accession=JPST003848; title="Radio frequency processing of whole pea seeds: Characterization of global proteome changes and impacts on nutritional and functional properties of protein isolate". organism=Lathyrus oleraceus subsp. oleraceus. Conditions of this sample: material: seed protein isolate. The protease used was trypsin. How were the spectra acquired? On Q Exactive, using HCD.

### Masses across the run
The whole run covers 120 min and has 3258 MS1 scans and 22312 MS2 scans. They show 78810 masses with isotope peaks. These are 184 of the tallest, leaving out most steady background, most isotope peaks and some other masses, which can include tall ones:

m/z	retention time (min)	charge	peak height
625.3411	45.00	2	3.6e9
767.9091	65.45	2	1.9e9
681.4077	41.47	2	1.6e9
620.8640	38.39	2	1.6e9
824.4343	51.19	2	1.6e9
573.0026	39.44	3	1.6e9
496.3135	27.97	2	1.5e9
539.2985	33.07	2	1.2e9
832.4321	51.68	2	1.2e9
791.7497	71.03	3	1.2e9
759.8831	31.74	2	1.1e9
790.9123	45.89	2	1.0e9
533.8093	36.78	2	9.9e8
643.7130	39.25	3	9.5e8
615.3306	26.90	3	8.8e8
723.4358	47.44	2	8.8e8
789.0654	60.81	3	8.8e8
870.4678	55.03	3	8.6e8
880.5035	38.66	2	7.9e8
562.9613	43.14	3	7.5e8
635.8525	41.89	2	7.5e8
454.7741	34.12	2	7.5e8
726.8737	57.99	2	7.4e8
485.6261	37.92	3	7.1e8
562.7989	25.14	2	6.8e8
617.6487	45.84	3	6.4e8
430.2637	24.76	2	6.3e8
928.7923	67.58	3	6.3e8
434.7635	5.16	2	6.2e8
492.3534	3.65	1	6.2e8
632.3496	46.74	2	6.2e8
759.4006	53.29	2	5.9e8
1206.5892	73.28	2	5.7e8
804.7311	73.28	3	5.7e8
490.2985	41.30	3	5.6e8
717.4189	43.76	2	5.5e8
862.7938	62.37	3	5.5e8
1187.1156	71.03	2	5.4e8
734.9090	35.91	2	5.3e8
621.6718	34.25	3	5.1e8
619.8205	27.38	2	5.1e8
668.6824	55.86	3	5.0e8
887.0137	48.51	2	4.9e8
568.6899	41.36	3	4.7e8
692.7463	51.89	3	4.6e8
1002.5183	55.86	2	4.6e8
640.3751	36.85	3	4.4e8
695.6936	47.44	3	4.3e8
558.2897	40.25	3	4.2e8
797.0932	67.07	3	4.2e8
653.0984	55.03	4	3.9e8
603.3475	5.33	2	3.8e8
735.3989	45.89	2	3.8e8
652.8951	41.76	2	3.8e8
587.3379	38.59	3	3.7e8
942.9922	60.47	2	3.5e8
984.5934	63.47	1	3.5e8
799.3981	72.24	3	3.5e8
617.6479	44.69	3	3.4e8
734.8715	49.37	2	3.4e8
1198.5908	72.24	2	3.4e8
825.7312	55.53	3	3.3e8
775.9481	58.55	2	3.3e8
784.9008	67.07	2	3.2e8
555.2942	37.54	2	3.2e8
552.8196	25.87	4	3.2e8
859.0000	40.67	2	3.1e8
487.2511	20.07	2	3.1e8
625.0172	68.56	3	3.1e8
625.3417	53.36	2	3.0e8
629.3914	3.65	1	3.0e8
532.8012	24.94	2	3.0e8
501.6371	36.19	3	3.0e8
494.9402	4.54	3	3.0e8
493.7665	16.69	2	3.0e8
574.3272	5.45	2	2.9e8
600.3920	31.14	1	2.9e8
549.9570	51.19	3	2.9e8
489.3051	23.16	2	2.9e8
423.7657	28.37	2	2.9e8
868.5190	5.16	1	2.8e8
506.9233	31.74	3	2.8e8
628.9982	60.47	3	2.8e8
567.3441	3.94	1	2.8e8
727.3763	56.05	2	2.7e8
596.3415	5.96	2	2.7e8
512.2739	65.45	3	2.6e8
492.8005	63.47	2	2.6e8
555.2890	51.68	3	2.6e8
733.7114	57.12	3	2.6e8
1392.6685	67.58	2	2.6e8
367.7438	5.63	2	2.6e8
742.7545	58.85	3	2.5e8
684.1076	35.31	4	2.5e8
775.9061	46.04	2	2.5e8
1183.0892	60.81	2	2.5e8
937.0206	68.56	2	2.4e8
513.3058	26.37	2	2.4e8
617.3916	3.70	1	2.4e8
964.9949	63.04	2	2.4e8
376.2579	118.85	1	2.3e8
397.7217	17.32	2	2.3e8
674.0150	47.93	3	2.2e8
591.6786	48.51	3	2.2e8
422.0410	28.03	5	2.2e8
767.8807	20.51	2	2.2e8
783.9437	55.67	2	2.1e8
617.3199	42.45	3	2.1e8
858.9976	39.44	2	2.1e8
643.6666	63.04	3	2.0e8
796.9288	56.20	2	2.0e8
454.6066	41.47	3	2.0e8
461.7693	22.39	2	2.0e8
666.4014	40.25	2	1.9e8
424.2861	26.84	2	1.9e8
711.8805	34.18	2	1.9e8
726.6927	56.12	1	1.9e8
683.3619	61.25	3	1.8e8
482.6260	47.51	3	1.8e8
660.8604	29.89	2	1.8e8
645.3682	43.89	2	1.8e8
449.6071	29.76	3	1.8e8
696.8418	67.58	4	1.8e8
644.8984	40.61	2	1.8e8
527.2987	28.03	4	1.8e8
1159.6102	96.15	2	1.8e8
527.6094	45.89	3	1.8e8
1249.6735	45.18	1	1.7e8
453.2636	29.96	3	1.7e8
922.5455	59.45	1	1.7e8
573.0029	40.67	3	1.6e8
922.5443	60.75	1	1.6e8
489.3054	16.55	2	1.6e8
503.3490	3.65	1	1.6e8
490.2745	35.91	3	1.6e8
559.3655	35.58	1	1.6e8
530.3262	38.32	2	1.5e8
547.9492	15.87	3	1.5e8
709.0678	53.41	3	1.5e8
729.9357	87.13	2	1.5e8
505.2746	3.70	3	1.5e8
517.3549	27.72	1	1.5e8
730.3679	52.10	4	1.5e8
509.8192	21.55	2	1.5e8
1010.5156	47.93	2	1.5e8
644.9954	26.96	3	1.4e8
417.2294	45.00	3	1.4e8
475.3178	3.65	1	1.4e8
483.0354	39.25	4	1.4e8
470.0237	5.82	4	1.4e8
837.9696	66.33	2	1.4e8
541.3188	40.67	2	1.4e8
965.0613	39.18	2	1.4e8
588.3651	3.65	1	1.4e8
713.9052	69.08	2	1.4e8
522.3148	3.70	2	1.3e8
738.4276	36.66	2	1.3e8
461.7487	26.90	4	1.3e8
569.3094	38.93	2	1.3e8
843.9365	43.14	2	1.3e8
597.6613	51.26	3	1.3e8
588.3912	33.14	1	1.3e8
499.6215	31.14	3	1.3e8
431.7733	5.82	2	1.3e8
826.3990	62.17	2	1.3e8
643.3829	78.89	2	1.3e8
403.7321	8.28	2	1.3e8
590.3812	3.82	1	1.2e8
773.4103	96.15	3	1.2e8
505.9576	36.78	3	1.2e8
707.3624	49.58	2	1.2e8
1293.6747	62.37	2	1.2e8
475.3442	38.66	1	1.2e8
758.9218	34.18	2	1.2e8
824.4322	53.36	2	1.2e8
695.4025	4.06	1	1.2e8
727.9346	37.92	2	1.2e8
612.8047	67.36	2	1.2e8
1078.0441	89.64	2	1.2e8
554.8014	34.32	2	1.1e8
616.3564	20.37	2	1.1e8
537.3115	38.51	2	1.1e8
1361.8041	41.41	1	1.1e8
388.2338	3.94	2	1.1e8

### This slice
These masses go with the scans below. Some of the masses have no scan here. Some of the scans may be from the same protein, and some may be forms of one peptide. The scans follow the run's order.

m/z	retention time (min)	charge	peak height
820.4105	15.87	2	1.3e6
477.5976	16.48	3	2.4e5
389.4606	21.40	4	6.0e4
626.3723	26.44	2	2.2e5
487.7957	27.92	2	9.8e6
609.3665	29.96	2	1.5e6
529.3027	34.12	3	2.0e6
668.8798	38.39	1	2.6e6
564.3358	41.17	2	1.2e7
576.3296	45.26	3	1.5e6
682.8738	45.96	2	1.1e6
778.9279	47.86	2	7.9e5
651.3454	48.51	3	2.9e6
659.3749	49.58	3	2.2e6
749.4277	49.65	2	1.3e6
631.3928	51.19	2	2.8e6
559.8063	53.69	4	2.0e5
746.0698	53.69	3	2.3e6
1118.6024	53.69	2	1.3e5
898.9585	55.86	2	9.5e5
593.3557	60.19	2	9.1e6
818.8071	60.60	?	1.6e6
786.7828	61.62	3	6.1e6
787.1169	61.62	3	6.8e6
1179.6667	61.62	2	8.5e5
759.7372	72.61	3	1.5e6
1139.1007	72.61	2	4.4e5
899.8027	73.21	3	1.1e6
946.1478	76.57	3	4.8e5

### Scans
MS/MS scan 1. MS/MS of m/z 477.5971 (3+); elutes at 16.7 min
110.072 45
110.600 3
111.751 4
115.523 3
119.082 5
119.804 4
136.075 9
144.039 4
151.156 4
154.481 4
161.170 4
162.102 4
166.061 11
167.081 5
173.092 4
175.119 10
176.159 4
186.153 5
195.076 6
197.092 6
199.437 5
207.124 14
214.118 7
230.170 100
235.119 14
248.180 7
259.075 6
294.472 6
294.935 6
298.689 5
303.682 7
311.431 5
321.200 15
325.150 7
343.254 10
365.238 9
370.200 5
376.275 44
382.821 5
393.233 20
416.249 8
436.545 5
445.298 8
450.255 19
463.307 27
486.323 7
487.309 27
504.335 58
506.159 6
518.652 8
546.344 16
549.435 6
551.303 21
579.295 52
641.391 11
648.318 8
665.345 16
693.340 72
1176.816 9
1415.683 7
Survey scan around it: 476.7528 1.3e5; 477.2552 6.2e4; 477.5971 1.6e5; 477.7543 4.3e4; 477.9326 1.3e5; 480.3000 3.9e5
Peak identities: y1 at 376.28, y2 at 504.34, y3 at 641.39, y3^2+ at 321.20, b1 at 393.23, b2 at 450.26, b3 at 579.30, b4 at 693.34, y2-H2O at 486.32, y2-NH3 at 487.31, a1 at 365.24, a3 at 551.30, a4 at 665.35, int(PH-CO) at 207.12, int(PH) at 235.12, imm. H at 110.07, imm. Y at 136.08, cleaved tag at 230.17
Peptide matches:
* [TMT6plex]-YGENPHQK[TMT6plex] (0.99)
Source protein: MGS-like domain-containing protein (KIW84_056180, A0A9D5AKZ2)

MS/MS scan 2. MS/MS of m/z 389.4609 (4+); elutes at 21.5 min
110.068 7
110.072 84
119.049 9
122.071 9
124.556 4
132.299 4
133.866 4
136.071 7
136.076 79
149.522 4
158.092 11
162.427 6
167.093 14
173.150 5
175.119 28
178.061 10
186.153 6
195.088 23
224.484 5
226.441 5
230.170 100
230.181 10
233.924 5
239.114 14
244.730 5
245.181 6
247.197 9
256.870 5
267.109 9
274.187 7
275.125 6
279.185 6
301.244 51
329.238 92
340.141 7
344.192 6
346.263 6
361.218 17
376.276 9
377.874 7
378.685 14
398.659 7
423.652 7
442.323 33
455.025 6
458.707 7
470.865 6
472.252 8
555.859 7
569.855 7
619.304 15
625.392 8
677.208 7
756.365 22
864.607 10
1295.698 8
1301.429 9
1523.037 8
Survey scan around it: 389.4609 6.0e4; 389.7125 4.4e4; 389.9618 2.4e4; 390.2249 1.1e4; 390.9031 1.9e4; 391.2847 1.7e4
Peak identities: y1 at 175.12, y2 at 274.19, y3 at 361.22, y5 at 619.30, y6 at 756.37, y6^2+ at 378.69, b1 at 329.24, b2 at 442.32, y1-NH3 at 158.09, y3-NH3 at 344.19, y4-H2O at 472.25, a1 at 301.24, int(GH-CO) at 167.09, int(GH) at 195.09, int(HE-CO) at 239.11, int(HE) at 267.11, int(HH) at 275.13, imm. H at 110.07, imm. Y at 136.08, cleaved tag at 230.17
Peptide matches:
* [TMT6plex]-VIYGHHEESVR (0.99)
Source protein: mitogen-activated protein kinase kinase (KIW84_076836, A0A9D5A1P2)

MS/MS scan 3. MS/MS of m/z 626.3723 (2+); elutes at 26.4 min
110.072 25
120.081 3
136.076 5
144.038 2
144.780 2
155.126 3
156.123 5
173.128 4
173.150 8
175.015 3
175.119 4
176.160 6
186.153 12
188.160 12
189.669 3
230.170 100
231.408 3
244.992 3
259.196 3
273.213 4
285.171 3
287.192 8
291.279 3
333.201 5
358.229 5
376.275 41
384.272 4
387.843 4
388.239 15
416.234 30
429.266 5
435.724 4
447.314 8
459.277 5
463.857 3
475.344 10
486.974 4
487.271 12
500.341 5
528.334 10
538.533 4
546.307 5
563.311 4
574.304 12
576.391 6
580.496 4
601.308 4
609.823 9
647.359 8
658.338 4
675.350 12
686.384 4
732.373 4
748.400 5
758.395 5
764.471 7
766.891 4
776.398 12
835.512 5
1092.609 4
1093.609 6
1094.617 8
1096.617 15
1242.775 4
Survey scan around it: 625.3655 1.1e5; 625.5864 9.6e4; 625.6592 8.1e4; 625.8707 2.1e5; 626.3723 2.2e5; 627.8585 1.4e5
Peak identities: y1 at 376.28, y2 at 475.34, y3 at 576.39, y5 at 764.47, y6 at 835.51, b1 at 287.19, b2 at 416.23, b3 at 487.27, b4 at 574.30, b5 at 675.35, b6 at 776.40, b6-H2O at 758.40, a1 at 259.20, a2 at 388.24, a3 at 459.28, a4 at 546.31, a5 at 647.36, a6 at 748.40, cleaved tag at 230.17
Peptide matches:
* [TMT6plex]-GEASTTVK[TMT6plex] via the M+1 peak (0.99)
Source protein: RanBD1 domain-containing protein (KIW84_077119, A0A9D4W018)

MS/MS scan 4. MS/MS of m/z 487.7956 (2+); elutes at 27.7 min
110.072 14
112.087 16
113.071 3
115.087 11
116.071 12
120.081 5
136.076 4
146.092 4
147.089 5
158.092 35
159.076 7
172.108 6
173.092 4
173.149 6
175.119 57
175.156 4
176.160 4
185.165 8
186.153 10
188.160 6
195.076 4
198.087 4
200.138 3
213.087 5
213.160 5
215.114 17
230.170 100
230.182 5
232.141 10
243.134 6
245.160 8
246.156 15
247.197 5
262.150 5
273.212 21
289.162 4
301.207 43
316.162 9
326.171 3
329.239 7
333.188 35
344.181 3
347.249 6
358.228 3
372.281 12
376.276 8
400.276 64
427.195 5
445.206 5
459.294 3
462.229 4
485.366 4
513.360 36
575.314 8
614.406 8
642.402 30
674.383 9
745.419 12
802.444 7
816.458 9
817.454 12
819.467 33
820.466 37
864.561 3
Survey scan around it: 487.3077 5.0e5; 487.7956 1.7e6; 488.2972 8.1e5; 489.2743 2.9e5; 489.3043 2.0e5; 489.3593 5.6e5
Peak identities: y1 at 175.12, y2 at 232.14, y3 at 333.19, y4 at 462.23, y5 at 575.31, y6 at 674.38, b1 at 301.21, b2 at 400.28, b3 at 513.36, b4 at 642.40, y1-NH3 at 158.09, y2-NH3 at 215.11, y3-NH3 at 316.16, y4-NH3 at 445.21, a1 at 273.21, a2 at 372.28, a3 at 485.37, a4 at 614.41, int(TG) at 159.08, int(VI-CO) at 185.17, int(VI) at 213.16, int(IE) at 243.13, int(IET-H2O) at 326.17, int(IET) at 344.18, imm. R-NH3 at 112.09, cleaved tag at 230.17
Peptide matches:
* [TMT6plex]-AVIETGR (0.99)
Source protein: oligopeptidase A (KIW84_023900, A0A9D5BCB2)

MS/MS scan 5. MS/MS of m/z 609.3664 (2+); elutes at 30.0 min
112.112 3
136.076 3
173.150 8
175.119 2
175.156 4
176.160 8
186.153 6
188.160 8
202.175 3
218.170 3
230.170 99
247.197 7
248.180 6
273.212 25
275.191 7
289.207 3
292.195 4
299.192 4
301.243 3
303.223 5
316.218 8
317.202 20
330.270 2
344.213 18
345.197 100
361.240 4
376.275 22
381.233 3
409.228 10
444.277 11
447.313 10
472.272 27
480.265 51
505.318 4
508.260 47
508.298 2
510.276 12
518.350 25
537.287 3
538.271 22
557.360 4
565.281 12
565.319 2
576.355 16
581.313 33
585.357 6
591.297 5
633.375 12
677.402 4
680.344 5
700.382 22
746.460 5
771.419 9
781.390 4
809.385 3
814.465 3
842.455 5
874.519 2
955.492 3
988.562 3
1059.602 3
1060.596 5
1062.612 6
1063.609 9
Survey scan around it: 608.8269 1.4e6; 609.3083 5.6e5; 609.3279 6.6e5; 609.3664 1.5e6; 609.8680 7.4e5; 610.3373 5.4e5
Peak identities: y1 at 376.28, y2 at 447.31, y3 at 518.35, y4 at 633.38, y5 at 746.46, y6 at 874.52, b1 at 344.21, b2 at 472.27, b3 at 585.36, b4 at 700.38, b5 at 771.42, b6 at 842.46, a1 at 316.22, a2 at 444.28, a3 at 557.36, a6 at 814.47, cleaved tag at 230.17
Peptide matches:
* [TMT6plex]-NQIDAAK[TMT6plex] (0.99)
Source protein: NAD(P)-binding domain-containing protein (KIW84_034442, A0A9D4Y402)

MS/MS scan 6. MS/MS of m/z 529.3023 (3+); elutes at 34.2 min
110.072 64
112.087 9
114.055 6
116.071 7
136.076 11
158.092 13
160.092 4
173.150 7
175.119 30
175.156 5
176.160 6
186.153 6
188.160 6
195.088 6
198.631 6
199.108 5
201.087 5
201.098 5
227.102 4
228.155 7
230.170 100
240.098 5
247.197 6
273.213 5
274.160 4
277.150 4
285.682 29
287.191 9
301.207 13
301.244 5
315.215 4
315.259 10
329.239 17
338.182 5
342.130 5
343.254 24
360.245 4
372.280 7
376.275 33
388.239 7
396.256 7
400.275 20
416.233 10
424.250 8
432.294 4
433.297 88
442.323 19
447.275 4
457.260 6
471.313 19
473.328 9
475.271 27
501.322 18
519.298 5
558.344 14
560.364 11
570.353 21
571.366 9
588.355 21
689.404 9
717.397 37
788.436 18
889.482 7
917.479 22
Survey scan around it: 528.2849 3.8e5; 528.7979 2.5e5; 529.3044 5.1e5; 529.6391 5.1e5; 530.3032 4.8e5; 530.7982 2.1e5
Peak identities: y1 at 376.28, y2 at 433.30, y3 at 570.35, y3^2+ at 285.68, b1 at 287.19, b2 at 388.24, b3 at 475.27, b4 at 588.36, b5 at 717.40, b6 at 788.44, b7 at 917.48, b3-H2O at 457.26, a2 at 360.25, a3 at 447.28, a4 at 560.36, a5 at 689.40, a7 at 889.48, int(HG) at 195.09, int(EA) at 201.09, imm. H at 110.07, cleaved tag at 230.17
Peptide matches:
* [TMT6plex]-GTSIEAEVHGK[TMT6plex] (0.99)
Source protein: Uncharacterized protein (KIW84_040508, A0A9D5AN37)

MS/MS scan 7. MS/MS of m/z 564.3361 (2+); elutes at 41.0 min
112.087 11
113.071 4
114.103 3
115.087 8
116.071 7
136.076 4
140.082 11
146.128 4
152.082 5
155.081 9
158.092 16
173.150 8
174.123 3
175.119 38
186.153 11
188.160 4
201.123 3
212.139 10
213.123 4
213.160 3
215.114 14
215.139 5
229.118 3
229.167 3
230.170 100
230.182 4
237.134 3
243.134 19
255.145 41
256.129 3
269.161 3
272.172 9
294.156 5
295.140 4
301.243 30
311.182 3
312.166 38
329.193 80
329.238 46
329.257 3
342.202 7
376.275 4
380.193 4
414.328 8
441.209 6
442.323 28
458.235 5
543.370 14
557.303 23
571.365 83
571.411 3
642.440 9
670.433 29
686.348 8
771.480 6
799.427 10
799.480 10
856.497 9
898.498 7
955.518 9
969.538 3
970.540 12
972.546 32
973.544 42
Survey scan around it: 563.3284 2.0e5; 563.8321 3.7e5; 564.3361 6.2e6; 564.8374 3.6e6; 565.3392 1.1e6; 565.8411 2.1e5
Peak identities: y1 at 175.12, y2 at 272.17, y3 at 329.19, y4 at 458.24, y5 at 557.30, y6 at 686.35, y7 at 799.43, b1 at 329.24, b2 at 442.32, b3 at 571.37, b4 at 670.43, b5 at 799.48, b6 at 856.50, y1-NH3 at 158.09, y2-NH3 at 255.15, y3-H2O at 311.18, y3-NH3 at 312.17, y4-NH3 at 441.21, a1 at 301.24, a2 at 414.33, a3 at 543.37, a4 at 642.44, a5 at 771.48, int(GP) at 155.08, int(EV-CO) at 201.12, int(IE-CO) at 215.14, int(EV) at 229.12, int(IE) at 243.13, int(IEV) at 342.20, imm. R-NH3 at 112.09, cleaved tag at 230.17
Peptide matches:
* [TMT6plex]-VIEVEGPR (0.99)
Source protein: Large ribosomal subunit protein uL6 (RPL9, P30707)

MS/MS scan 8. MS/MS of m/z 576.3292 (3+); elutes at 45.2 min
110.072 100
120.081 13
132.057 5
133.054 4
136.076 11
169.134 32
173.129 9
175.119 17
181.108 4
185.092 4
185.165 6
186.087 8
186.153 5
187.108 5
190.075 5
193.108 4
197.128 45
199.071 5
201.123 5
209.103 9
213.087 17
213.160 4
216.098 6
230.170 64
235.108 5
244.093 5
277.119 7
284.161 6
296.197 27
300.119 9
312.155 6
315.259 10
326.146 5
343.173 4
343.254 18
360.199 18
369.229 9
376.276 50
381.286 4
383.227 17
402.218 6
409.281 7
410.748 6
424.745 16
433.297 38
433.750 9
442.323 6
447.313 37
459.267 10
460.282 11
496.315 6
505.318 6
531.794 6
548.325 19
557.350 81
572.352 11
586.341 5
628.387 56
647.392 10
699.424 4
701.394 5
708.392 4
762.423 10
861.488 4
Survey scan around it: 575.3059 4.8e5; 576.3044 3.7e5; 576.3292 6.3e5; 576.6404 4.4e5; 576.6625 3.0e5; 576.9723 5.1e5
Peak identities: y1 at 376.28, y2 at 433.30, y3 at 548.33, y4 at 647.39, y5 at 762.42, y6 at 861.49, b1 at 343.25, b2 at 442.32, b3 at 557.35, b4 at 628.39, b5^2+ at 383.23, b6^2+ at 433.75, b6-H2O^2+ at 424.75, b8-H2O^2+ at 531.79, a1 at 315.26, int(TV-CO) at 173.13, int(AH-CO) at 181.11, int(TV) at 201.12, int(AH) at 209.10, imm. H at 110.07, cleaved tag at 230.17
Peptide matches:
* [TMT6plex]-IVDAHTVDVDGK[TMT6plex] (0.99)
Source protein: Glutathione reductase, chloroplastic/mitochondrial (GR, P27456)

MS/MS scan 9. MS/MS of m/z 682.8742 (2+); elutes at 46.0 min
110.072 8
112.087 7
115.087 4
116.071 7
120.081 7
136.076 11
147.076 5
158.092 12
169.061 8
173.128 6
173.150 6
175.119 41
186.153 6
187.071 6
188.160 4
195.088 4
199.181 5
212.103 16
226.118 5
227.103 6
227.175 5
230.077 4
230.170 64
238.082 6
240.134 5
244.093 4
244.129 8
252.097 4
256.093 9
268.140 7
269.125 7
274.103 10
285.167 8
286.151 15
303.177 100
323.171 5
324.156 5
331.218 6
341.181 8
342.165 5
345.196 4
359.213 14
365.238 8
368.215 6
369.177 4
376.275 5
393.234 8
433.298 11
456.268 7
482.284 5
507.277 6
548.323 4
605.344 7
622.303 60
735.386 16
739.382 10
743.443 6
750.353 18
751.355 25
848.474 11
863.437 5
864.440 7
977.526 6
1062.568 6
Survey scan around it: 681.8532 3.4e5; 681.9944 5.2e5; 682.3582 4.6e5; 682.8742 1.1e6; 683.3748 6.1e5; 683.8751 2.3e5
Peak identities: y1 at 175.12, y2 at 303.18, y6 at 743.44, b1 at 393.23, b2 at 507.28, b3 at 622.30, b4 at 735.39, b5 at 848.47, b7 at 1062.57, y1-NH3 at 158.09, y2-H2O at 285.17, y2-NH3 at 286.15, a1 at 365.24, int(IL-CO) at 199.18, int(IL) at 227.18, int(ND) at 230.08, int(DQ) at 244.09, imm. R-NH3 at 112.09, imm. Y at 136.08, cleaved tag at 230.17
Peptide matches:
* [TMT6plex]-YNDILVDQR (0.95)
Source protein: Vacuolar iron transporter (KIW84_033713, A0A9D4XYC5)

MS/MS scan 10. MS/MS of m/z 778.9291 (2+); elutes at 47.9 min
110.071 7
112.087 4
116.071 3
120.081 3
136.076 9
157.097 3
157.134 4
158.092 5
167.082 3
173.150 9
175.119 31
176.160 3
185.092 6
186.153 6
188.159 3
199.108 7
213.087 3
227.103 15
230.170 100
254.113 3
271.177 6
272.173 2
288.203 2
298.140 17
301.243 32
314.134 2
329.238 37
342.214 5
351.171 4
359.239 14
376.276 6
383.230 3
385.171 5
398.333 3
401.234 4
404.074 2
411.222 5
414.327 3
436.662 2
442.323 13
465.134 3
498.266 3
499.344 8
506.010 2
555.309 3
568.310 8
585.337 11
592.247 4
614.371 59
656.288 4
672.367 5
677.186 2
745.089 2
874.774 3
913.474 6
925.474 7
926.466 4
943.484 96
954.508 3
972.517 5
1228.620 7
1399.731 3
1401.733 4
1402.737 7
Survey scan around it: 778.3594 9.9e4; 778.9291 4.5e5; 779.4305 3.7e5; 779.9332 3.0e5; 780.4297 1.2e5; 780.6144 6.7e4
Peak identities: y1 at 175.12, y2 at 288.20, y3 at 359.24, y5 at 585.34, y6 at 672.37, y9 at 943.48, y12 at 1228.62, b1 at 329.24, b2 at 442.32, b3 at 499.34, b4 at 614.37, b8 at 972.52, y1-NH3 at 158.09, y2-NH3 at 271.18, y3-NH3 at 342.21, y5-NH3 at 568.31, y9-H2O at 925.47, y9-NH3 at 926.47, b8-H2O at 954.51, a1 at 301.24, a2 at 414.33, int(PS-CO) at 157.10, int(PS-H2O) at 167.08, int(PS) at 185.09, int(PE-CO) at 199.11, int(DP) at 213.09, int(PE) at 227.10, int(PEA) at 298.14, int(SPE) at 314.13, int(SPEA) at 385.17, int(PEAL) at 411.22, imm. R-NH3 at 112.09, cleaved tag at 230.17
Peptide matches:
* [TMT6plex]-VLGDPSSSPEALR (0.99)
Source protein: 26S proteasome regulatory subunit rpn6 (KIW84_060937, A0A9D4W111)

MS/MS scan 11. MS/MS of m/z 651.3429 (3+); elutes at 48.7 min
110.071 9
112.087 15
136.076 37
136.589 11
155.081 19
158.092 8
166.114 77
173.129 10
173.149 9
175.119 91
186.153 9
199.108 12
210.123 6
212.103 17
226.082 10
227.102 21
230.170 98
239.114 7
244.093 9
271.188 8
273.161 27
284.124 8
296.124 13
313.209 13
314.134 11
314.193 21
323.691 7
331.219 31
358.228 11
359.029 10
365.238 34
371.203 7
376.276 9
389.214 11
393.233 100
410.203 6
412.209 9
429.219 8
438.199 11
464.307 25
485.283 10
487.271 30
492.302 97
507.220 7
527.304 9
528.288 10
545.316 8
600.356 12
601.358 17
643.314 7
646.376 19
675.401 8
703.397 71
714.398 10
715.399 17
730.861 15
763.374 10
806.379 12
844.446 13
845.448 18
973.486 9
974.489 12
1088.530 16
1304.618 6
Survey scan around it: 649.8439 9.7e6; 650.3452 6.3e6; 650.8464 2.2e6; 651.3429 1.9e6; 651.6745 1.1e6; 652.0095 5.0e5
Peak identities: y1 at 175.12, y2 at 331.22, y2^2+ at 166.11, y4 at 545.32, y4^2+ at 273.16, y6^2+ at 412.21, y13^2+ at 730.86, b1 at 393.23, b2 at 492.30, b4 at 646.38, b5 at 703.40, y1-NH3 at 158.09, y2-H2O at 313.21, y2-NH3 at 314.19, y3-NH3 at 429.22, y4-H2O at 527.30, y4-NH3 at 528.29, y5-NH3 at 643.31, y6-NH3 at 806.38, a1 at 365.24, a2 at 464.31, a5 at 675.40, int(PG) at 155.08, int(PE-CO) at 199.11, int(PGG) at 212.10, int(PE) at 227.10, int(GPE) at 284.12, int(PES-H2O) at 296.12, int(PES) at 314.13, int(VDR) at 371.20, int(PGGPE) at 438.20, imm. R-NH3 at 112.09, imm. Y at 136.08, cleaved tag at 230.17
Peptide matches:
* [TMT6plex]-YVPGGPESIYDVDRR (0.99)
Source protein: oligopeptidase A (KIW84_023900, A0A9D5BCB2)

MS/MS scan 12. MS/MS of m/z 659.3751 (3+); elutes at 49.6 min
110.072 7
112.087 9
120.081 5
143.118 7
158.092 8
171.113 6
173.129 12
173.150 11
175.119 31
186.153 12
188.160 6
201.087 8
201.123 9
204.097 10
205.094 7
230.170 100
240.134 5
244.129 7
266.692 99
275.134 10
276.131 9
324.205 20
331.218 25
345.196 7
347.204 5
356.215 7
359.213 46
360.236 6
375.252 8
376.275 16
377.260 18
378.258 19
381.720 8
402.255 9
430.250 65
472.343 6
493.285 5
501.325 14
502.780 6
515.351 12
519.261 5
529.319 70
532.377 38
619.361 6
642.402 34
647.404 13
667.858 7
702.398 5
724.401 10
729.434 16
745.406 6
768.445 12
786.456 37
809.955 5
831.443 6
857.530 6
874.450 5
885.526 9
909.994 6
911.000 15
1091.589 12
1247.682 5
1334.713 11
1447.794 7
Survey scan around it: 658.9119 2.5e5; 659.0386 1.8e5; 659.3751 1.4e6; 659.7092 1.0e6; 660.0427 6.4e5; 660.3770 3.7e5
Peak identities: y1 at 175.12, y2 at 532.38, y2^2+ at 266.69, y3 at 647.40, y3^2+ at 324.21, y4^2+ at 381.72, y6^2+ at 502.78, y7 at 1091.59, y9 at 1247.68, y10 at 1334.71, y10^2+ at 667.86, y11 at 1447.79, y11^2+ at 724.40, b1 at 359.21, b2 at 430.25, b3 at 529.32, b4 at 642.40, b5 at 729.43, b6 at 786.46, b7 at 885.53, y1-NH3 at 158.09, y2-NH3 at 515.35, y4-NH3 at 745.41, y5-NH3 at 874.45, b6-H2O at 768.45, a1 at 331.22, a2 at 402.26, a3 at 501.33, a7 at 857.53, int(AV-CO) at 143.12, int(AV) at 171.11, int(LS-CO) at 173.13, int(LS) at 201.12, int(SGV) at 244.13, imm. R-NH3 at 112.09, cleaved tag at 230.17
Peptide matches:
* [TMT6plex]-EAVLSGVSLEDDK[TMT6plex]R (0.99)
Source protein: oligopeptidase A (KIW84_023900, A0A9D5BCB2)

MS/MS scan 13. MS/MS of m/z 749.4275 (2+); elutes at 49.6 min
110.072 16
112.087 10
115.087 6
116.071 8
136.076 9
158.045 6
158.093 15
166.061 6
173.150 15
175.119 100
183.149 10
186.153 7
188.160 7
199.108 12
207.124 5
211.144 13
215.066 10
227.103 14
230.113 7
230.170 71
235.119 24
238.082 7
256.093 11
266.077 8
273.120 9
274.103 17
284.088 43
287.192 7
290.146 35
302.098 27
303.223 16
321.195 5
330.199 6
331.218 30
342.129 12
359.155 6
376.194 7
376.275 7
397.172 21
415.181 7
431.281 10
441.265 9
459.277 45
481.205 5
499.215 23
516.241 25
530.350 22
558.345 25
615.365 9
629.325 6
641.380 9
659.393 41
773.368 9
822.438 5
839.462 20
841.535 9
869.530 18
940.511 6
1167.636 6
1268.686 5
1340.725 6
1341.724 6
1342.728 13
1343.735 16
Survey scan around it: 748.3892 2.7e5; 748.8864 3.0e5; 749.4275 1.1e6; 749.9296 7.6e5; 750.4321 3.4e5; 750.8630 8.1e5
Peak identities: y1 at 175.12, y2 at 290.15, y4 at 516.24, y5 at 629.33, y7 at 839.46, y8 at 940.51, y10 at 1167.64, b1 at 331.22, b2 at 459.28, b3 at 558.35, b4 at 659.39, b6 at 869.53, y1-NH3 at 158.09, y2-NH3 at 273.12, y4-NH3 at 499.22, y7-NH3 at 822.44, b2-H2O at 441.27, b4-H2O at 641.38, a1 at 303.22, a2 at 431.28, a3 at 530.35, a6 at 841.54, int(PL-CO) at 183.15, int(TP) at 199.11, int(PL) at 211.14, int(PE) at 227.10, int(PED) at 342.13, imm. R-NH3 at 112.09, cleaved tag at 230.17
Peptide matches:
* [TMT6plex]-TQVTPLLPEDR (0.99)
Source protein: oligopeptidase A (KIW84_023900, A0A9D5BCB2)

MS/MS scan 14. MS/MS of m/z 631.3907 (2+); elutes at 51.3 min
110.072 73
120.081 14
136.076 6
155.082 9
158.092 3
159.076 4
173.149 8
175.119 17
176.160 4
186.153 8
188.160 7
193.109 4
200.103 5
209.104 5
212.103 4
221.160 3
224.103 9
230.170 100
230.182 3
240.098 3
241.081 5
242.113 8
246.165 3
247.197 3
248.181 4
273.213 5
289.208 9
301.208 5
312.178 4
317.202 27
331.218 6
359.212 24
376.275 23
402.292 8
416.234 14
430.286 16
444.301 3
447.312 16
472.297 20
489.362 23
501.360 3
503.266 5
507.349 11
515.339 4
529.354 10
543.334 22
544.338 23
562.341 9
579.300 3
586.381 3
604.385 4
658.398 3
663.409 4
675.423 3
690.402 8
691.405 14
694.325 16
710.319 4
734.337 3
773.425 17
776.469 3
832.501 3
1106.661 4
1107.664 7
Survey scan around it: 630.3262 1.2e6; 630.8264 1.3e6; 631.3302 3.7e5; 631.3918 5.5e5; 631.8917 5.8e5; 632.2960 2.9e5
Peak identities: y1 at 376.28, y2 at 489.36, y3 at 604.39, y5 at 832.50, b1 at 317.20, b2 at 430.29, b3 at 529.35, b4 at 658.40, b5 at 773.43, y3-H2O at 586.38, a1 at 289.21, a2 at 402.29, a3 at 501.36, cleaved tag at 230.17
Peptide matches:
* [TMT6plex]-SIVEDLK[TMT6plex] (0.98)
Source protein: Guanine nucleotide-binding protein subunit beta (KIW84_070133, A0A9D4VEV3)

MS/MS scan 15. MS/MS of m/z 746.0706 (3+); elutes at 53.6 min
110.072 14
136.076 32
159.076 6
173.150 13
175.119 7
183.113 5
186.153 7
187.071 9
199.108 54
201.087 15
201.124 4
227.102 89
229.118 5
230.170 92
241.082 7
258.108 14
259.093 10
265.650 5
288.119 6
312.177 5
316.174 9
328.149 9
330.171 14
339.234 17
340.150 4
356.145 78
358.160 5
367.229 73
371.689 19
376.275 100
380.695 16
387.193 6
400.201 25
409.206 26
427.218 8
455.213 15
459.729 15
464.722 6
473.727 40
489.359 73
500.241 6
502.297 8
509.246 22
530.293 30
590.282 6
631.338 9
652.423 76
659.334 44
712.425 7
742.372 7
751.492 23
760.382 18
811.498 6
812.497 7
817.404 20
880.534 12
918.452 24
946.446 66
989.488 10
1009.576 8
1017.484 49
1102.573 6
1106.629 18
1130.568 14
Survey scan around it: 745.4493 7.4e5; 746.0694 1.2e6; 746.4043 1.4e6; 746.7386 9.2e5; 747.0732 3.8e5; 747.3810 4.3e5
Peak identities: y1 at 376.28, y2 at 489.36, y3 at 652.42, y4 at 751.49, y5 at 880.53, y6 at 1009.58, y7 at 1106.63, b1 at 367.23, b2 at 530.29, b2^2+ at 265.65, b3 at 659.33, b3^2+ at 330.17, b4 at 760.38, b4^2+ at 380.70, b5 at 817.40, b5^2+ at 409.21, b6 at 946.45, b6^2+ at 473.73, b7 at 1017.48, b7^2+ at 509.25, b8 at 1130.57, b4-H2O at 742.37, b4-H2O^2+ at 371.69, b5-H2O^2+ at 400.20, b6-H2O^2+ at 464.72, b7-H2O^2+ at 500.24, a1 at 339.23, a2 at 502.30, a3 at 631.34, a6 at 918.45, a7 at 989.49, a8 at 1102.57, int(TG) at 159.08, int(GE) at 187.07, int(PE-CO) at 199.11, int(EA) at 201.09, int(EV-CO) at 201.12, int(PE) at 227.10, int(EV) at 229.12, int(EE-H2O) at 241.08, int(GEA) at 258.11, int(EE) at 259.09, int(ETG) at 288.12, int(EEV-H2O) at 340.15, int(PEE) at 356.15, int(EEV) at 358.16, int(PEEV) at 455.21, imm. H at 110.07, imm. Y at 136.08, cleaved tag at 230.17
Peptide matches:
* [TMT6plex]-HYETGEALPEEVYLK[TMT6plex] (0.99)
Source protein: oligopeptidase A (KIW84_023900, A0A9D5BCB2)

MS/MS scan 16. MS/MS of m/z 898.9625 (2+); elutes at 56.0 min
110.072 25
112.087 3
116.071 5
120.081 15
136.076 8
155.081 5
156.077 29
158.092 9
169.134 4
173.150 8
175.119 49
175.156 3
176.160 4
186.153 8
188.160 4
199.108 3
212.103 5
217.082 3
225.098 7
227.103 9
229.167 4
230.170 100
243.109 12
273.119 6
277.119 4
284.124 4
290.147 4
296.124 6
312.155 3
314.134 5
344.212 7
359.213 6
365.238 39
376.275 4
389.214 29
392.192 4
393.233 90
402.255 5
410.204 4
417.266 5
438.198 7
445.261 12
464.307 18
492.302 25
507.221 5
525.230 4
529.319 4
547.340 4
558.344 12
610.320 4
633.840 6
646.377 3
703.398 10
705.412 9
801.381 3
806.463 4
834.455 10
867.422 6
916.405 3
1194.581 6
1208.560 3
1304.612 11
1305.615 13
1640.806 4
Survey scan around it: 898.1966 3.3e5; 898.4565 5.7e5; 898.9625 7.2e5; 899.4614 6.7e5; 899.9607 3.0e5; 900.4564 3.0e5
Peak identities: y1 at 175.12, y2 at 290.15, y3 at 389.21, y7 at 867.42, y12 at 1304.61, b1 at 393.23, b2 at 492.30, b4 at 646.38, b5 at 703.40, y1-NH3 at 158.09, y2-NH3 at 273.12, a1 at 365.24, a2 at 464.31, int(PG) at 155.08, int(PE-CO) at 199.11, int(PGG) at 212.10, int(ES) at 217.08, int(PE) at 227.10, int(GPE) at 284.12, int(PES-H2O) at 296.12, int(PES) at 314.13, int(PGGPE) at 438.20, int(PGGPES) at 525.23, imm. R-NH3 at 112.09, imm. Y at 136.08, cleaved tag at 230.17, y12 iso1 at 1305.62
Peptide matches:
* [TMT6plex]-YVPGGPESIYDVDR via the M+1 peak (0.99)
Source protein: oligopeptidase A (KIW84_023900, A0A9D5BCB2)

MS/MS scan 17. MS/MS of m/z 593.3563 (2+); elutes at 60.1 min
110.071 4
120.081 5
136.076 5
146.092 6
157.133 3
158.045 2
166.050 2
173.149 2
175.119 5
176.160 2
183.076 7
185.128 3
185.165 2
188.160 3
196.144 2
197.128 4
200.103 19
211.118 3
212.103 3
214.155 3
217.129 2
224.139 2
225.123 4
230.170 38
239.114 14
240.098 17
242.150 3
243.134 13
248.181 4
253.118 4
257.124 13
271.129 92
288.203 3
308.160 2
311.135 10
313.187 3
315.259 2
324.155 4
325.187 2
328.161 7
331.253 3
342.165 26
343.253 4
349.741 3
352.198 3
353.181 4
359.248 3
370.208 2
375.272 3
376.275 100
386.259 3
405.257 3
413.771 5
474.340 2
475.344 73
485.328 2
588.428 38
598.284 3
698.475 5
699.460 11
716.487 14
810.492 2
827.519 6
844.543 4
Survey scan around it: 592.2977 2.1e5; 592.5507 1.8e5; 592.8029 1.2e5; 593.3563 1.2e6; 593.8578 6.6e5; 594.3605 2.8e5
Peak identities: none made
Peptide matches: unknown

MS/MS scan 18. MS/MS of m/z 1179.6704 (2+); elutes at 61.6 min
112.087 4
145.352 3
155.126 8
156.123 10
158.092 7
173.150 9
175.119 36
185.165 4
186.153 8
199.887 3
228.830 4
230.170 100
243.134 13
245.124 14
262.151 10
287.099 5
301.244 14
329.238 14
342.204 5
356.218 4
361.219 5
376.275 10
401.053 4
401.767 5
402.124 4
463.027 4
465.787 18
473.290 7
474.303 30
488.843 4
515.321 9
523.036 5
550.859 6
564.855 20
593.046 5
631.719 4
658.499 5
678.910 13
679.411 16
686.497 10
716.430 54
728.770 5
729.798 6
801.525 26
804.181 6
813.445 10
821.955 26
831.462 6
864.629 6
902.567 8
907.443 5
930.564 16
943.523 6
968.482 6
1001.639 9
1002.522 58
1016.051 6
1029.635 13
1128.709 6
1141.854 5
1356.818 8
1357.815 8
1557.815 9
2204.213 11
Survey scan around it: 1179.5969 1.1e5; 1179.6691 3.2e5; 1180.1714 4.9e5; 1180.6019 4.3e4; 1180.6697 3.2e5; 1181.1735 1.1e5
Peak identities: y1 at 175.12, y2 at 262.15, y3 at 361.22, y4 at 474.30, y6 at 716.43, y7 at 831.46, y9 at 1002.52, y14 at 1557.82, b1 at 329.24, b2 at 686.50, b3 at 801.53, b4 at 930.56, b5 at 1029.64, b6 at 1128.71, b8 at 1356.82, b8^2+ at 678.91, b11^2+ at 821.96, y1-NH3 at 158.09, y2-NH3 at 245.12, y7-H2O at 813.45, a1 at 301.24, a2 at 658.50, a4 at 902.57, a5 at 1001.64, int(IE) at 243.13, int(DGN) at 287.10, int(ELV) at 342.20, int(IEL) at 356.22, int(DGND) at 402.12, int(K[TMT6plex]D) at 473.29, imm. R-NH3 at 112.09, cleaved tag at 230.17, b8^2+ iso1 at 679.41, b8 iso1 at 1357.82
Peptide matches:
* [TMT6plex]-VK[TMT6plex]DEVVLDGNDIELVSR (0.99)
Source protein: Large ribosomal subunit protein uL6 (RPL9, P30707)

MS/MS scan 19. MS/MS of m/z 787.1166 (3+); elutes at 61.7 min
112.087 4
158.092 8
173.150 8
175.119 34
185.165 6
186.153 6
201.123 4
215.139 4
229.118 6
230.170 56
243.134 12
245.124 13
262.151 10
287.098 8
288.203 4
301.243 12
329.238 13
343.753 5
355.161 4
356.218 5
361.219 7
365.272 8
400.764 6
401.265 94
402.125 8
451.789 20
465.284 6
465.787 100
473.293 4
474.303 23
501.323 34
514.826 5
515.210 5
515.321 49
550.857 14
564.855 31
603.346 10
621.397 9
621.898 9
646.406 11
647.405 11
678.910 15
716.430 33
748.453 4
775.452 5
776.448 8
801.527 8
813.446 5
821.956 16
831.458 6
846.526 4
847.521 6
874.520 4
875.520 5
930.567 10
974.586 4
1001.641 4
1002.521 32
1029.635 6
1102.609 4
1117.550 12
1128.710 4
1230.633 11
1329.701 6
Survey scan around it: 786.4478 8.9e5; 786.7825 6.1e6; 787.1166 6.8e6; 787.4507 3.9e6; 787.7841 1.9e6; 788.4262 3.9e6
Peak identities: y1 at 175.12, y2 at 262.15, y3 at 361.22, y4 at 474.30, y5 at 603.35, y6 at 716.43, y7 at 831.46, y9 at 1002.52, y10 at 1117.55, y11 at 1230.63, y12 at 1329.70, b1 at 329.24, b2^2+ at 343.75, b3 at 801.53, b3^2+ at 401.27, b4 at 930.57, b4^2+ at 465.79, b5 at 1029.64, b5^2+ at 515.32, b6 at 1128.71, b6^2+ at 564.86, b7^2+ at 621.40, b8^2+ at 678.91, b11^2+ at 821.96, y1-NH3 at 158.09, y2-NH3 at 245.12, y7-H2O at 813.45, a1 at 301.24, a5 at 1001.64, int(EV-CO) at 201.12, int(IE-CO) at 215.14, int(EV) at 229.12, int(IE) at 243.13, int(DGN) at 287.10, int(IEL) at 356.22, int(DGND) at 402.13, int(K[TMT6plex]D) at 473.29, imm. R-NH3 at 112.09, cleaved tag at 230.17, b7^2+ iso1 at 621.90
Peptide matches:
* [TMT6plex]-VK[TMT6plex]DEVVLDGNDIELVSR via the M+1 peak (0.99)
Source protein: Large ribosomal subunit protein uL6 (RPL9, P30707)

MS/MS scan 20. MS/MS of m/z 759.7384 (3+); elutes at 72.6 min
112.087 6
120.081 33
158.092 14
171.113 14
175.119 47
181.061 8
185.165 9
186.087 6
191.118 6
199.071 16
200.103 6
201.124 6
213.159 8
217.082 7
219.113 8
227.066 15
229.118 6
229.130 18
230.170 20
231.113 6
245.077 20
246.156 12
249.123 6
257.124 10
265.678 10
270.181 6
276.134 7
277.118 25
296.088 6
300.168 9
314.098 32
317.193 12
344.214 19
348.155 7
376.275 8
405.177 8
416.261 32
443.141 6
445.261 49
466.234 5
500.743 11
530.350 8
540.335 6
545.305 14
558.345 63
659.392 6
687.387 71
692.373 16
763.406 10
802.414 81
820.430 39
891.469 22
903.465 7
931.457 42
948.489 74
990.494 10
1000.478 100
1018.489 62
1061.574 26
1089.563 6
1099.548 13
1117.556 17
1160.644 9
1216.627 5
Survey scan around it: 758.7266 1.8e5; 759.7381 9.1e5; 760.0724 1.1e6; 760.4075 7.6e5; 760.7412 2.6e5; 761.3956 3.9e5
Peak identities: y1 at 175.12, y2 at 246.16, y3 at 317.19, y4 at 416.26, y5 at 545.31, y6 at 692.37, y7 at 763.41, y8 at 820.43, y9 at 891.47, y10 at 948.49, y11 at 1061.57, y12 at 1160.64, b1 at 344.21, b2 at 445.26, b3 at 558.35, b4 at 687.39, b5 at 802.41, b6 at 931.46, b7 at 1018.49, b8 at 1117.56, b9 at 1216.63, y1-NH3 at 158.09, y2-NH3 at 229.13, y3-NH3 at 300.17, y10-NH3^2+ at 466.23, b3-H2O at 540.34, b7-H2O at 1000.48, b8-H2O at 1099.55, a3 at 530.35, a4 at 659.39, a6 at 903.47, a7 at 990.49, a8 at 1089.56, int(LG) at 171.11, int(VL-CO) at 185.17, int(GAG) at 186.09, int(AF-CO) at 191.12, int(ES-H2O) at 199.07, int(AGA) at 200.10, int(EV-CO) at 201.12, int(VL) at 213.16, int(ES) at 217.08, int(AF) at 219.11, int(ED-H2O) at 227.07, int(EV) at 229.12, int(ED) at 245.08, int(FE-CO) at 249.12, int(GAGA) at 257.12, int(VLG) at 270.18, int(GAF) at 276.13, int(FE) at 277.12, int(AFE) at 348.16, int(GAFE) at 405.18, imm. R-NH3 at 112.09, imm. F at 120.08, cleaved tag at 230.17
Peptide matches:
* [TMT6plex]-NTIEDESVVLGAGAFEVAAR (0.99)
Source protein: T-complex protein 1 subunit zeta 2 (KIW84_036264, A0A9D4Y537)

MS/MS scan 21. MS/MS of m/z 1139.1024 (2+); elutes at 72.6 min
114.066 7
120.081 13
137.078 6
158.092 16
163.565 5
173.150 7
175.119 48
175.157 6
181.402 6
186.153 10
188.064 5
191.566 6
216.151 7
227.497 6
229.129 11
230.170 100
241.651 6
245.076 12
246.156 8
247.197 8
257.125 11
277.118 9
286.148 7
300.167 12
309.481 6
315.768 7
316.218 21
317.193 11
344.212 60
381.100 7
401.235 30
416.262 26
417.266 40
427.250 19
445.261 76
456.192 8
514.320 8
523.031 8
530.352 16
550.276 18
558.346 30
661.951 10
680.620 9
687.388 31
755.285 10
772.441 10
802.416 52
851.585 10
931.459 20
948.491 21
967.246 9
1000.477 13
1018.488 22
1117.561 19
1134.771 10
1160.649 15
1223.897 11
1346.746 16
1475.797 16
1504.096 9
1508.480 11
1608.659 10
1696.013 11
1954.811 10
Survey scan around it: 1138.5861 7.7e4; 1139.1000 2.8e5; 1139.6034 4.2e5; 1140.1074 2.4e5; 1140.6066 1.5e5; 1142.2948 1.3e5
The same neutral mass as scan 20, at another charge and at about the same time. Shared peaks include that scan's b7, b8, y1, y2, y3, y4, y10 and y12.
Peak identities: y1 at 175.12, y2 at 246.16, y3 at 317.19, y4 at 416.26, y10 at 948.49, y12 at 1160.65, y14 at 1346.75, y15 at 1475.80, b1 at 344.21, b2 at 445.26, b3 at 558.35, b4 at 687.39, b5 at 802.42, b6 at 931.46, b7 at 1018.49, b8 at 1117.56, y1-NH3 at 158.09, y2-NH3 at 229.13, y3-NH3 at 300.17, b2-H2O at 427.25, b7-H2O at 1000.48, a1 at 316.22, a2 at 417.27, a3 at 530.35, int(ED) at 245.08, int(GAGA) at 257.13, int(FE) at 277.12, imm. F at 120.08, cleaved tag at 230.17
Peptide matches:
* [TMT6plex]-NTIEDESVVLGAGAFEVAAR (0.99)
Source protein: T-complex protein 1 subunit zeta 2 (KIW84_036264, A0A9D4Y537)

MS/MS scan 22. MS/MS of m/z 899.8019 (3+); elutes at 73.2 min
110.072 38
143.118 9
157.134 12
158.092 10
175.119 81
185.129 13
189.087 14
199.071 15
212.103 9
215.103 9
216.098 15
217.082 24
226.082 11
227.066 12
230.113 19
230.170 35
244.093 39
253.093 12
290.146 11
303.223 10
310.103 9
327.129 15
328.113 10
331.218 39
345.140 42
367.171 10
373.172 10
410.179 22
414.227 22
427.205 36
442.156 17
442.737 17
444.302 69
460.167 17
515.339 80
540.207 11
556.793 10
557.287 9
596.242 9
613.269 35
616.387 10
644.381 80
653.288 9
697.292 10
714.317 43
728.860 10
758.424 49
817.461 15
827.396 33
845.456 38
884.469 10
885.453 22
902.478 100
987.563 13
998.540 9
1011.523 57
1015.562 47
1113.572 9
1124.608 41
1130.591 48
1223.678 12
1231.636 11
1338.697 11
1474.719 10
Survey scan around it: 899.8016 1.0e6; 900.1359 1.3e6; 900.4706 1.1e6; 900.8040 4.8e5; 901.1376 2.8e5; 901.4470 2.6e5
Peak identities: y1 at 175.12, y2 at 290.15, y3 at 427.21, y5 at 613.27, y6 at 714.32, y7 at 827.40, y9 at 1011.52, y10 at 1124.61, y11 at 1223.68, y12 at 1338.70, b1 at 331.22, b2 at 444.30, b3 at 515.34, b4 at 644.38, b5 at 758.42, b6 at 845.46, b7 at 902.48, b8 at 1015.56, b9 at 1130.59, b10 at 1231.64, b12 at 1474.72, y1-NH3 at 158.09, y3-NH3 at 410.18, y5-NH3 at 596.24, y6-NH3 at 697.29, b7-H2O at 884.47, b7-NH3 at 885.45, b8-NH3 at 998.54, b9-NH3 at 1113.57, a1 at 303.22, a4 at 616.39, a6 at 817.46, a8 at 987.56, int(LA-CO) at 157.13, int(LA) at 185.13, int(DT-CO) at 189.09, int(DT-H2O) at 199.07, int(TQ-H2O) at 212.10, int(DV) at 215.10, int(EN-CO) at 216.10, int(DT) at 217.08, int(EN-H2O) at 226.08, int(TQ) at 230.11, int(EN) at 244.09, int(HD) at 253.09, int(DTQ-H2O) at 327.13, int(DTQ) at 345.14, int(SGLD) at 373.17, int(DTQD) at 460.17, imm. H at 110.07, cleaved tag at 230.17
Peptide matches:
* [TMT6plex]-TLAENSGLDTQDVIIALTGEHDR (0.99)
Source protein: T-complex protein 1 subunit zeta 2 (KIW84_036264, A0A9D4Y537)

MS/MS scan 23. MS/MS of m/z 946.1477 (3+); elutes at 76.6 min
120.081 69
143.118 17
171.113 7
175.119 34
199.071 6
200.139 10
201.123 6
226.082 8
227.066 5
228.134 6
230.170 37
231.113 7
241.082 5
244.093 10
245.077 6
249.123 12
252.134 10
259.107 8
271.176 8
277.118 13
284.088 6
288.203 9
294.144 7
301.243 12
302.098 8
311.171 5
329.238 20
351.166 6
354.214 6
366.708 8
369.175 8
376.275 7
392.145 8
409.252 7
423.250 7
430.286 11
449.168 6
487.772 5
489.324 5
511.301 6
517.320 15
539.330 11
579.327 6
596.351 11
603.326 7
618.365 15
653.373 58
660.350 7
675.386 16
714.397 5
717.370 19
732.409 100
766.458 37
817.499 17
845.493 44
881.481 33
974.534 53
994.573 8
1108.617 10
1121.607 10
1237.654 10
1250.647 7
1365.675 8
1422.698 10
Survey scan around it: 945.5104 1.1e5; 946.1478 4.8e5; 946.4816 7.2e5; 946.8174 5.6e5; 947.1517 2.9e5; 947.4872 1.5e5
Peak identities: y1 at 175.12, y2 at 288.20, y5 at 603.33, y6 at 660.35, y7 at 717.37, b1 at 329.24, b2 at 430.29, b3 at 517.32, b4 at 618.37, b5 at 675.39, b6 at 732.41, b7 at 845.49, b8 at 974.53, b9 at 1121.61, b10 at 1250.65, b11 at 1365.68, b12 at 1422.70, y2-NH3 at 271.18, y5-CH4SO at 539.33, y6-CH4SO at 596.35, y7-CH4SO at 653.37, y8-CH4SO at 766.46, y9-CH4SO at 881.48, y10-CH4SO at 994.57, y11-CH4SO at 1108.62, y12-CH4SO at 1237.65, b6-H2O at 714.40, a1 at 301.24, a3 at 489.32, a7 at 817.50, int(GI-CO) at 143.12, int(GI) at 171.11, int(NI-CO) at 200.14, int(EN-H2O) at 226.08, int(ED-H2O) at 227.07, int(NI) at 228.13, int(EN) at 244.09, int(ED) at 245.08, int(EF-CO) at 249.12, int(EF-H2O) at 259.11, int(EF) at 277.12, int(EDG-H2O) at 284.09, int(EDG) at 302.10, int(FED) at 392.15, int(FEDG) at 449.17, imm. F at 120.08, cleaved tag at 230.17
Peptide matches:
* [TMT6plex]-VTSTGGIEFEDGIENIDIGGPAM[Oxidation]IR (0.99)
Source protein: MGS-like domain-containing protein (KIW84_056180, A0A9D5AKZ2)

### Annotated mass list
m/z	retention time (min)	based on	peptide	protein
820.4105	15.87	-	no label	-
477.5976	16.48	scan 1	[TMT6plex]-YGENPHQK[TMT6plex]	MGS-like domain-containing protein (A0A9D5AKZ2)
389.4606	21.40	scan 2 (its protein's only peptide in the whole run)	[TMT6plex]-VIYGHHEESVR	mitogen-activated protein kinase kinase (A0A9D5A1P2) (rests on one peptide)
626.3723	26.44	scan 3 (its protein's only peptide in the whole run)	[TMT6plex]-GEASTTVK[TMT6plex] via the M+1 peak	RanBD1 domain-containing protein (A0A9D4W018) (rests on one peptide)
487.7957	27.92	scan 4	[TMT6plex]-AVIETGR	oligopeptidase A (A0A9D5BCB2)
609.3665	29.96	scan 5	[TMT6plex]-NQIDAAK[TMT6plex]	NAD(P)-binding domain-containing protein (A0A9D4Y402)
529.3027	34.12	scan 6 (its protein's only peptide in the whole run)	[TMT6plex]-GTSIEAEVHGK[TMT6plex]	Uncharacterized protein (A0A9D5AN37) (rests on one peptide)
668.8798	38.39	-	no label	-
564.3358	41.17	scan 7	[TMT6plex]-VIEVEGPR	RPL9
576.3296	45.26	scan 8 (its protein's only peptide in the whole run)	[TMT6plex]-IVDAHTVDVDGK[TMT6plex]	GR (rests on one peptide)
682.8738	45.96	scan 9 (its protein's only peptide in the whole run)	[TMT6plex]-YNDILVDQR	Vacuolar iron transporter (A0A9D4XYC5) (rests on one peptide)
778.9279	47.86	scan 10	[TMT6plex]-VLGDPSSSPEALR	26S proteasome regulatory subunit rpn6 (A0A9D4W111)
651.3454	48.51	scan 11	[TMT6plex]-YVPGGPESIYDVDRR	oligopeptidase A (A0A9D5BCB2)
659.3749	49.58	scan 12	[TMT6plex]-EAVLSGVSLEDDK[TMT6plex]R	oligopeptidase A (A0A9D5BCB2)
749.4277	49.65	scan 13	[TMT6plex]-TQVTPLLPEDR	oligopeptidase A (A0A9D5BCB2)
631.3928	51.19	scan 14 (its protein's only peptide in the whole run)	[TMT6plex]-SIVEDLK[TMT6plex]	Guanine nucleotide-binding protein subunit beta (A0A9D4VEV3) (rests on one peptide)
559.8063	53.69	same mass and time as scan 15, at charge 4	[TMT6plex]-HYETGEALPEEVYLK[TMT6plex]	oligopeptidase A (A0A9D5BCB2)
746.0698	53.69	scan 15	[TMT6plex]-HYETGEALPEEVYLK[TMT6plex]	oligopeptidase A (A0A9D5BCB2)
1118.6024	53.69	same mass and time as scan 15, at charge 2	[TMT6plex]-HYETGEALPEEVYLK[TMT6plex]	oligopeptidase A (A0A9D5BCB2)
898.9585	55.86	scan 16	[TMT6plex]-YVPGGPESIYDVDR via the M+1 peak	oligopeptidase A (A0A9D5BCB2)
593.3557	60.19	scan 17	no label	-
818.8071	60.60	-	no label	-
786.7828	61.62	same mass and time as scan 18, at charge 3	[TMT6plex]-VK[TMT6plex]DEVVLDGNDIELVSR	RPL9
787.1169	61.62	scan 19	[TMT6plex]-VK[TMT6plex]DEVVLDGNDIELVSR via the M+1 peak	RPL9
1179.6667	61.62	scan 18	[TMT6plex]-VK[TMT6plex]DEVVLDGNDIELVSR	RPL9
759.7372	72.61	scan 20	[TMT6plex]-NTIEDESVVLGAGAFEVAAR	T-complex protein 1 subunit zeta 2 (A0A9D4Y537)
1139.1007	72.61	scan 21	[TMT6plex]-NTIEDESVVLGAGAFEVAAR	T-complex protein 1 subunit zeta 2 (A0A9D4Y537)
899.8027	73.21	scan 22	[TMT6plex]-TLAENSGLDTQDVIIALTGEHDR	T-complex protein 1 subunit zeta 2 (A0A9D4Y537)
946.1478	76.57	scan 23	[TMT6plex]-VTSTGGIEFEDGIENIDIGGPAM[Oxidation]IR	MGS-like domain-containing protein (A0A9D5AKZ2)

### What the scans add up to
- Scans 1 and 23: 2 peptides of MGS-like domain-containing protein (KIW84_056180, A0A9D5AKZ2). These scans cover residues 186-210 and 291-298 of its 602 residues.
- Scans 4, 11, 12, 13, 15 and 16: 6 peptides of oligopeptidase A (KIW84_023900, A0A9D5BCB2). These scans cover residues 229-242, 622-636, 666-680, 685-695 and 739-745 of its 787 residues.
- Scans 7, 18 and 19: 2 peptides of Large ribosomal subunit protein uL6 (RPL9, P30707). These scans cover residues 24-31 and 142-158 of its 193 residues.
- Scans 20, 21 and 22: 2 peptides of T-complex protein 1 subunit zeta 2 (KIW84_036264, A0A9D4Y537). These scans cover residues 403-422 and 454-476 of its 535 residues.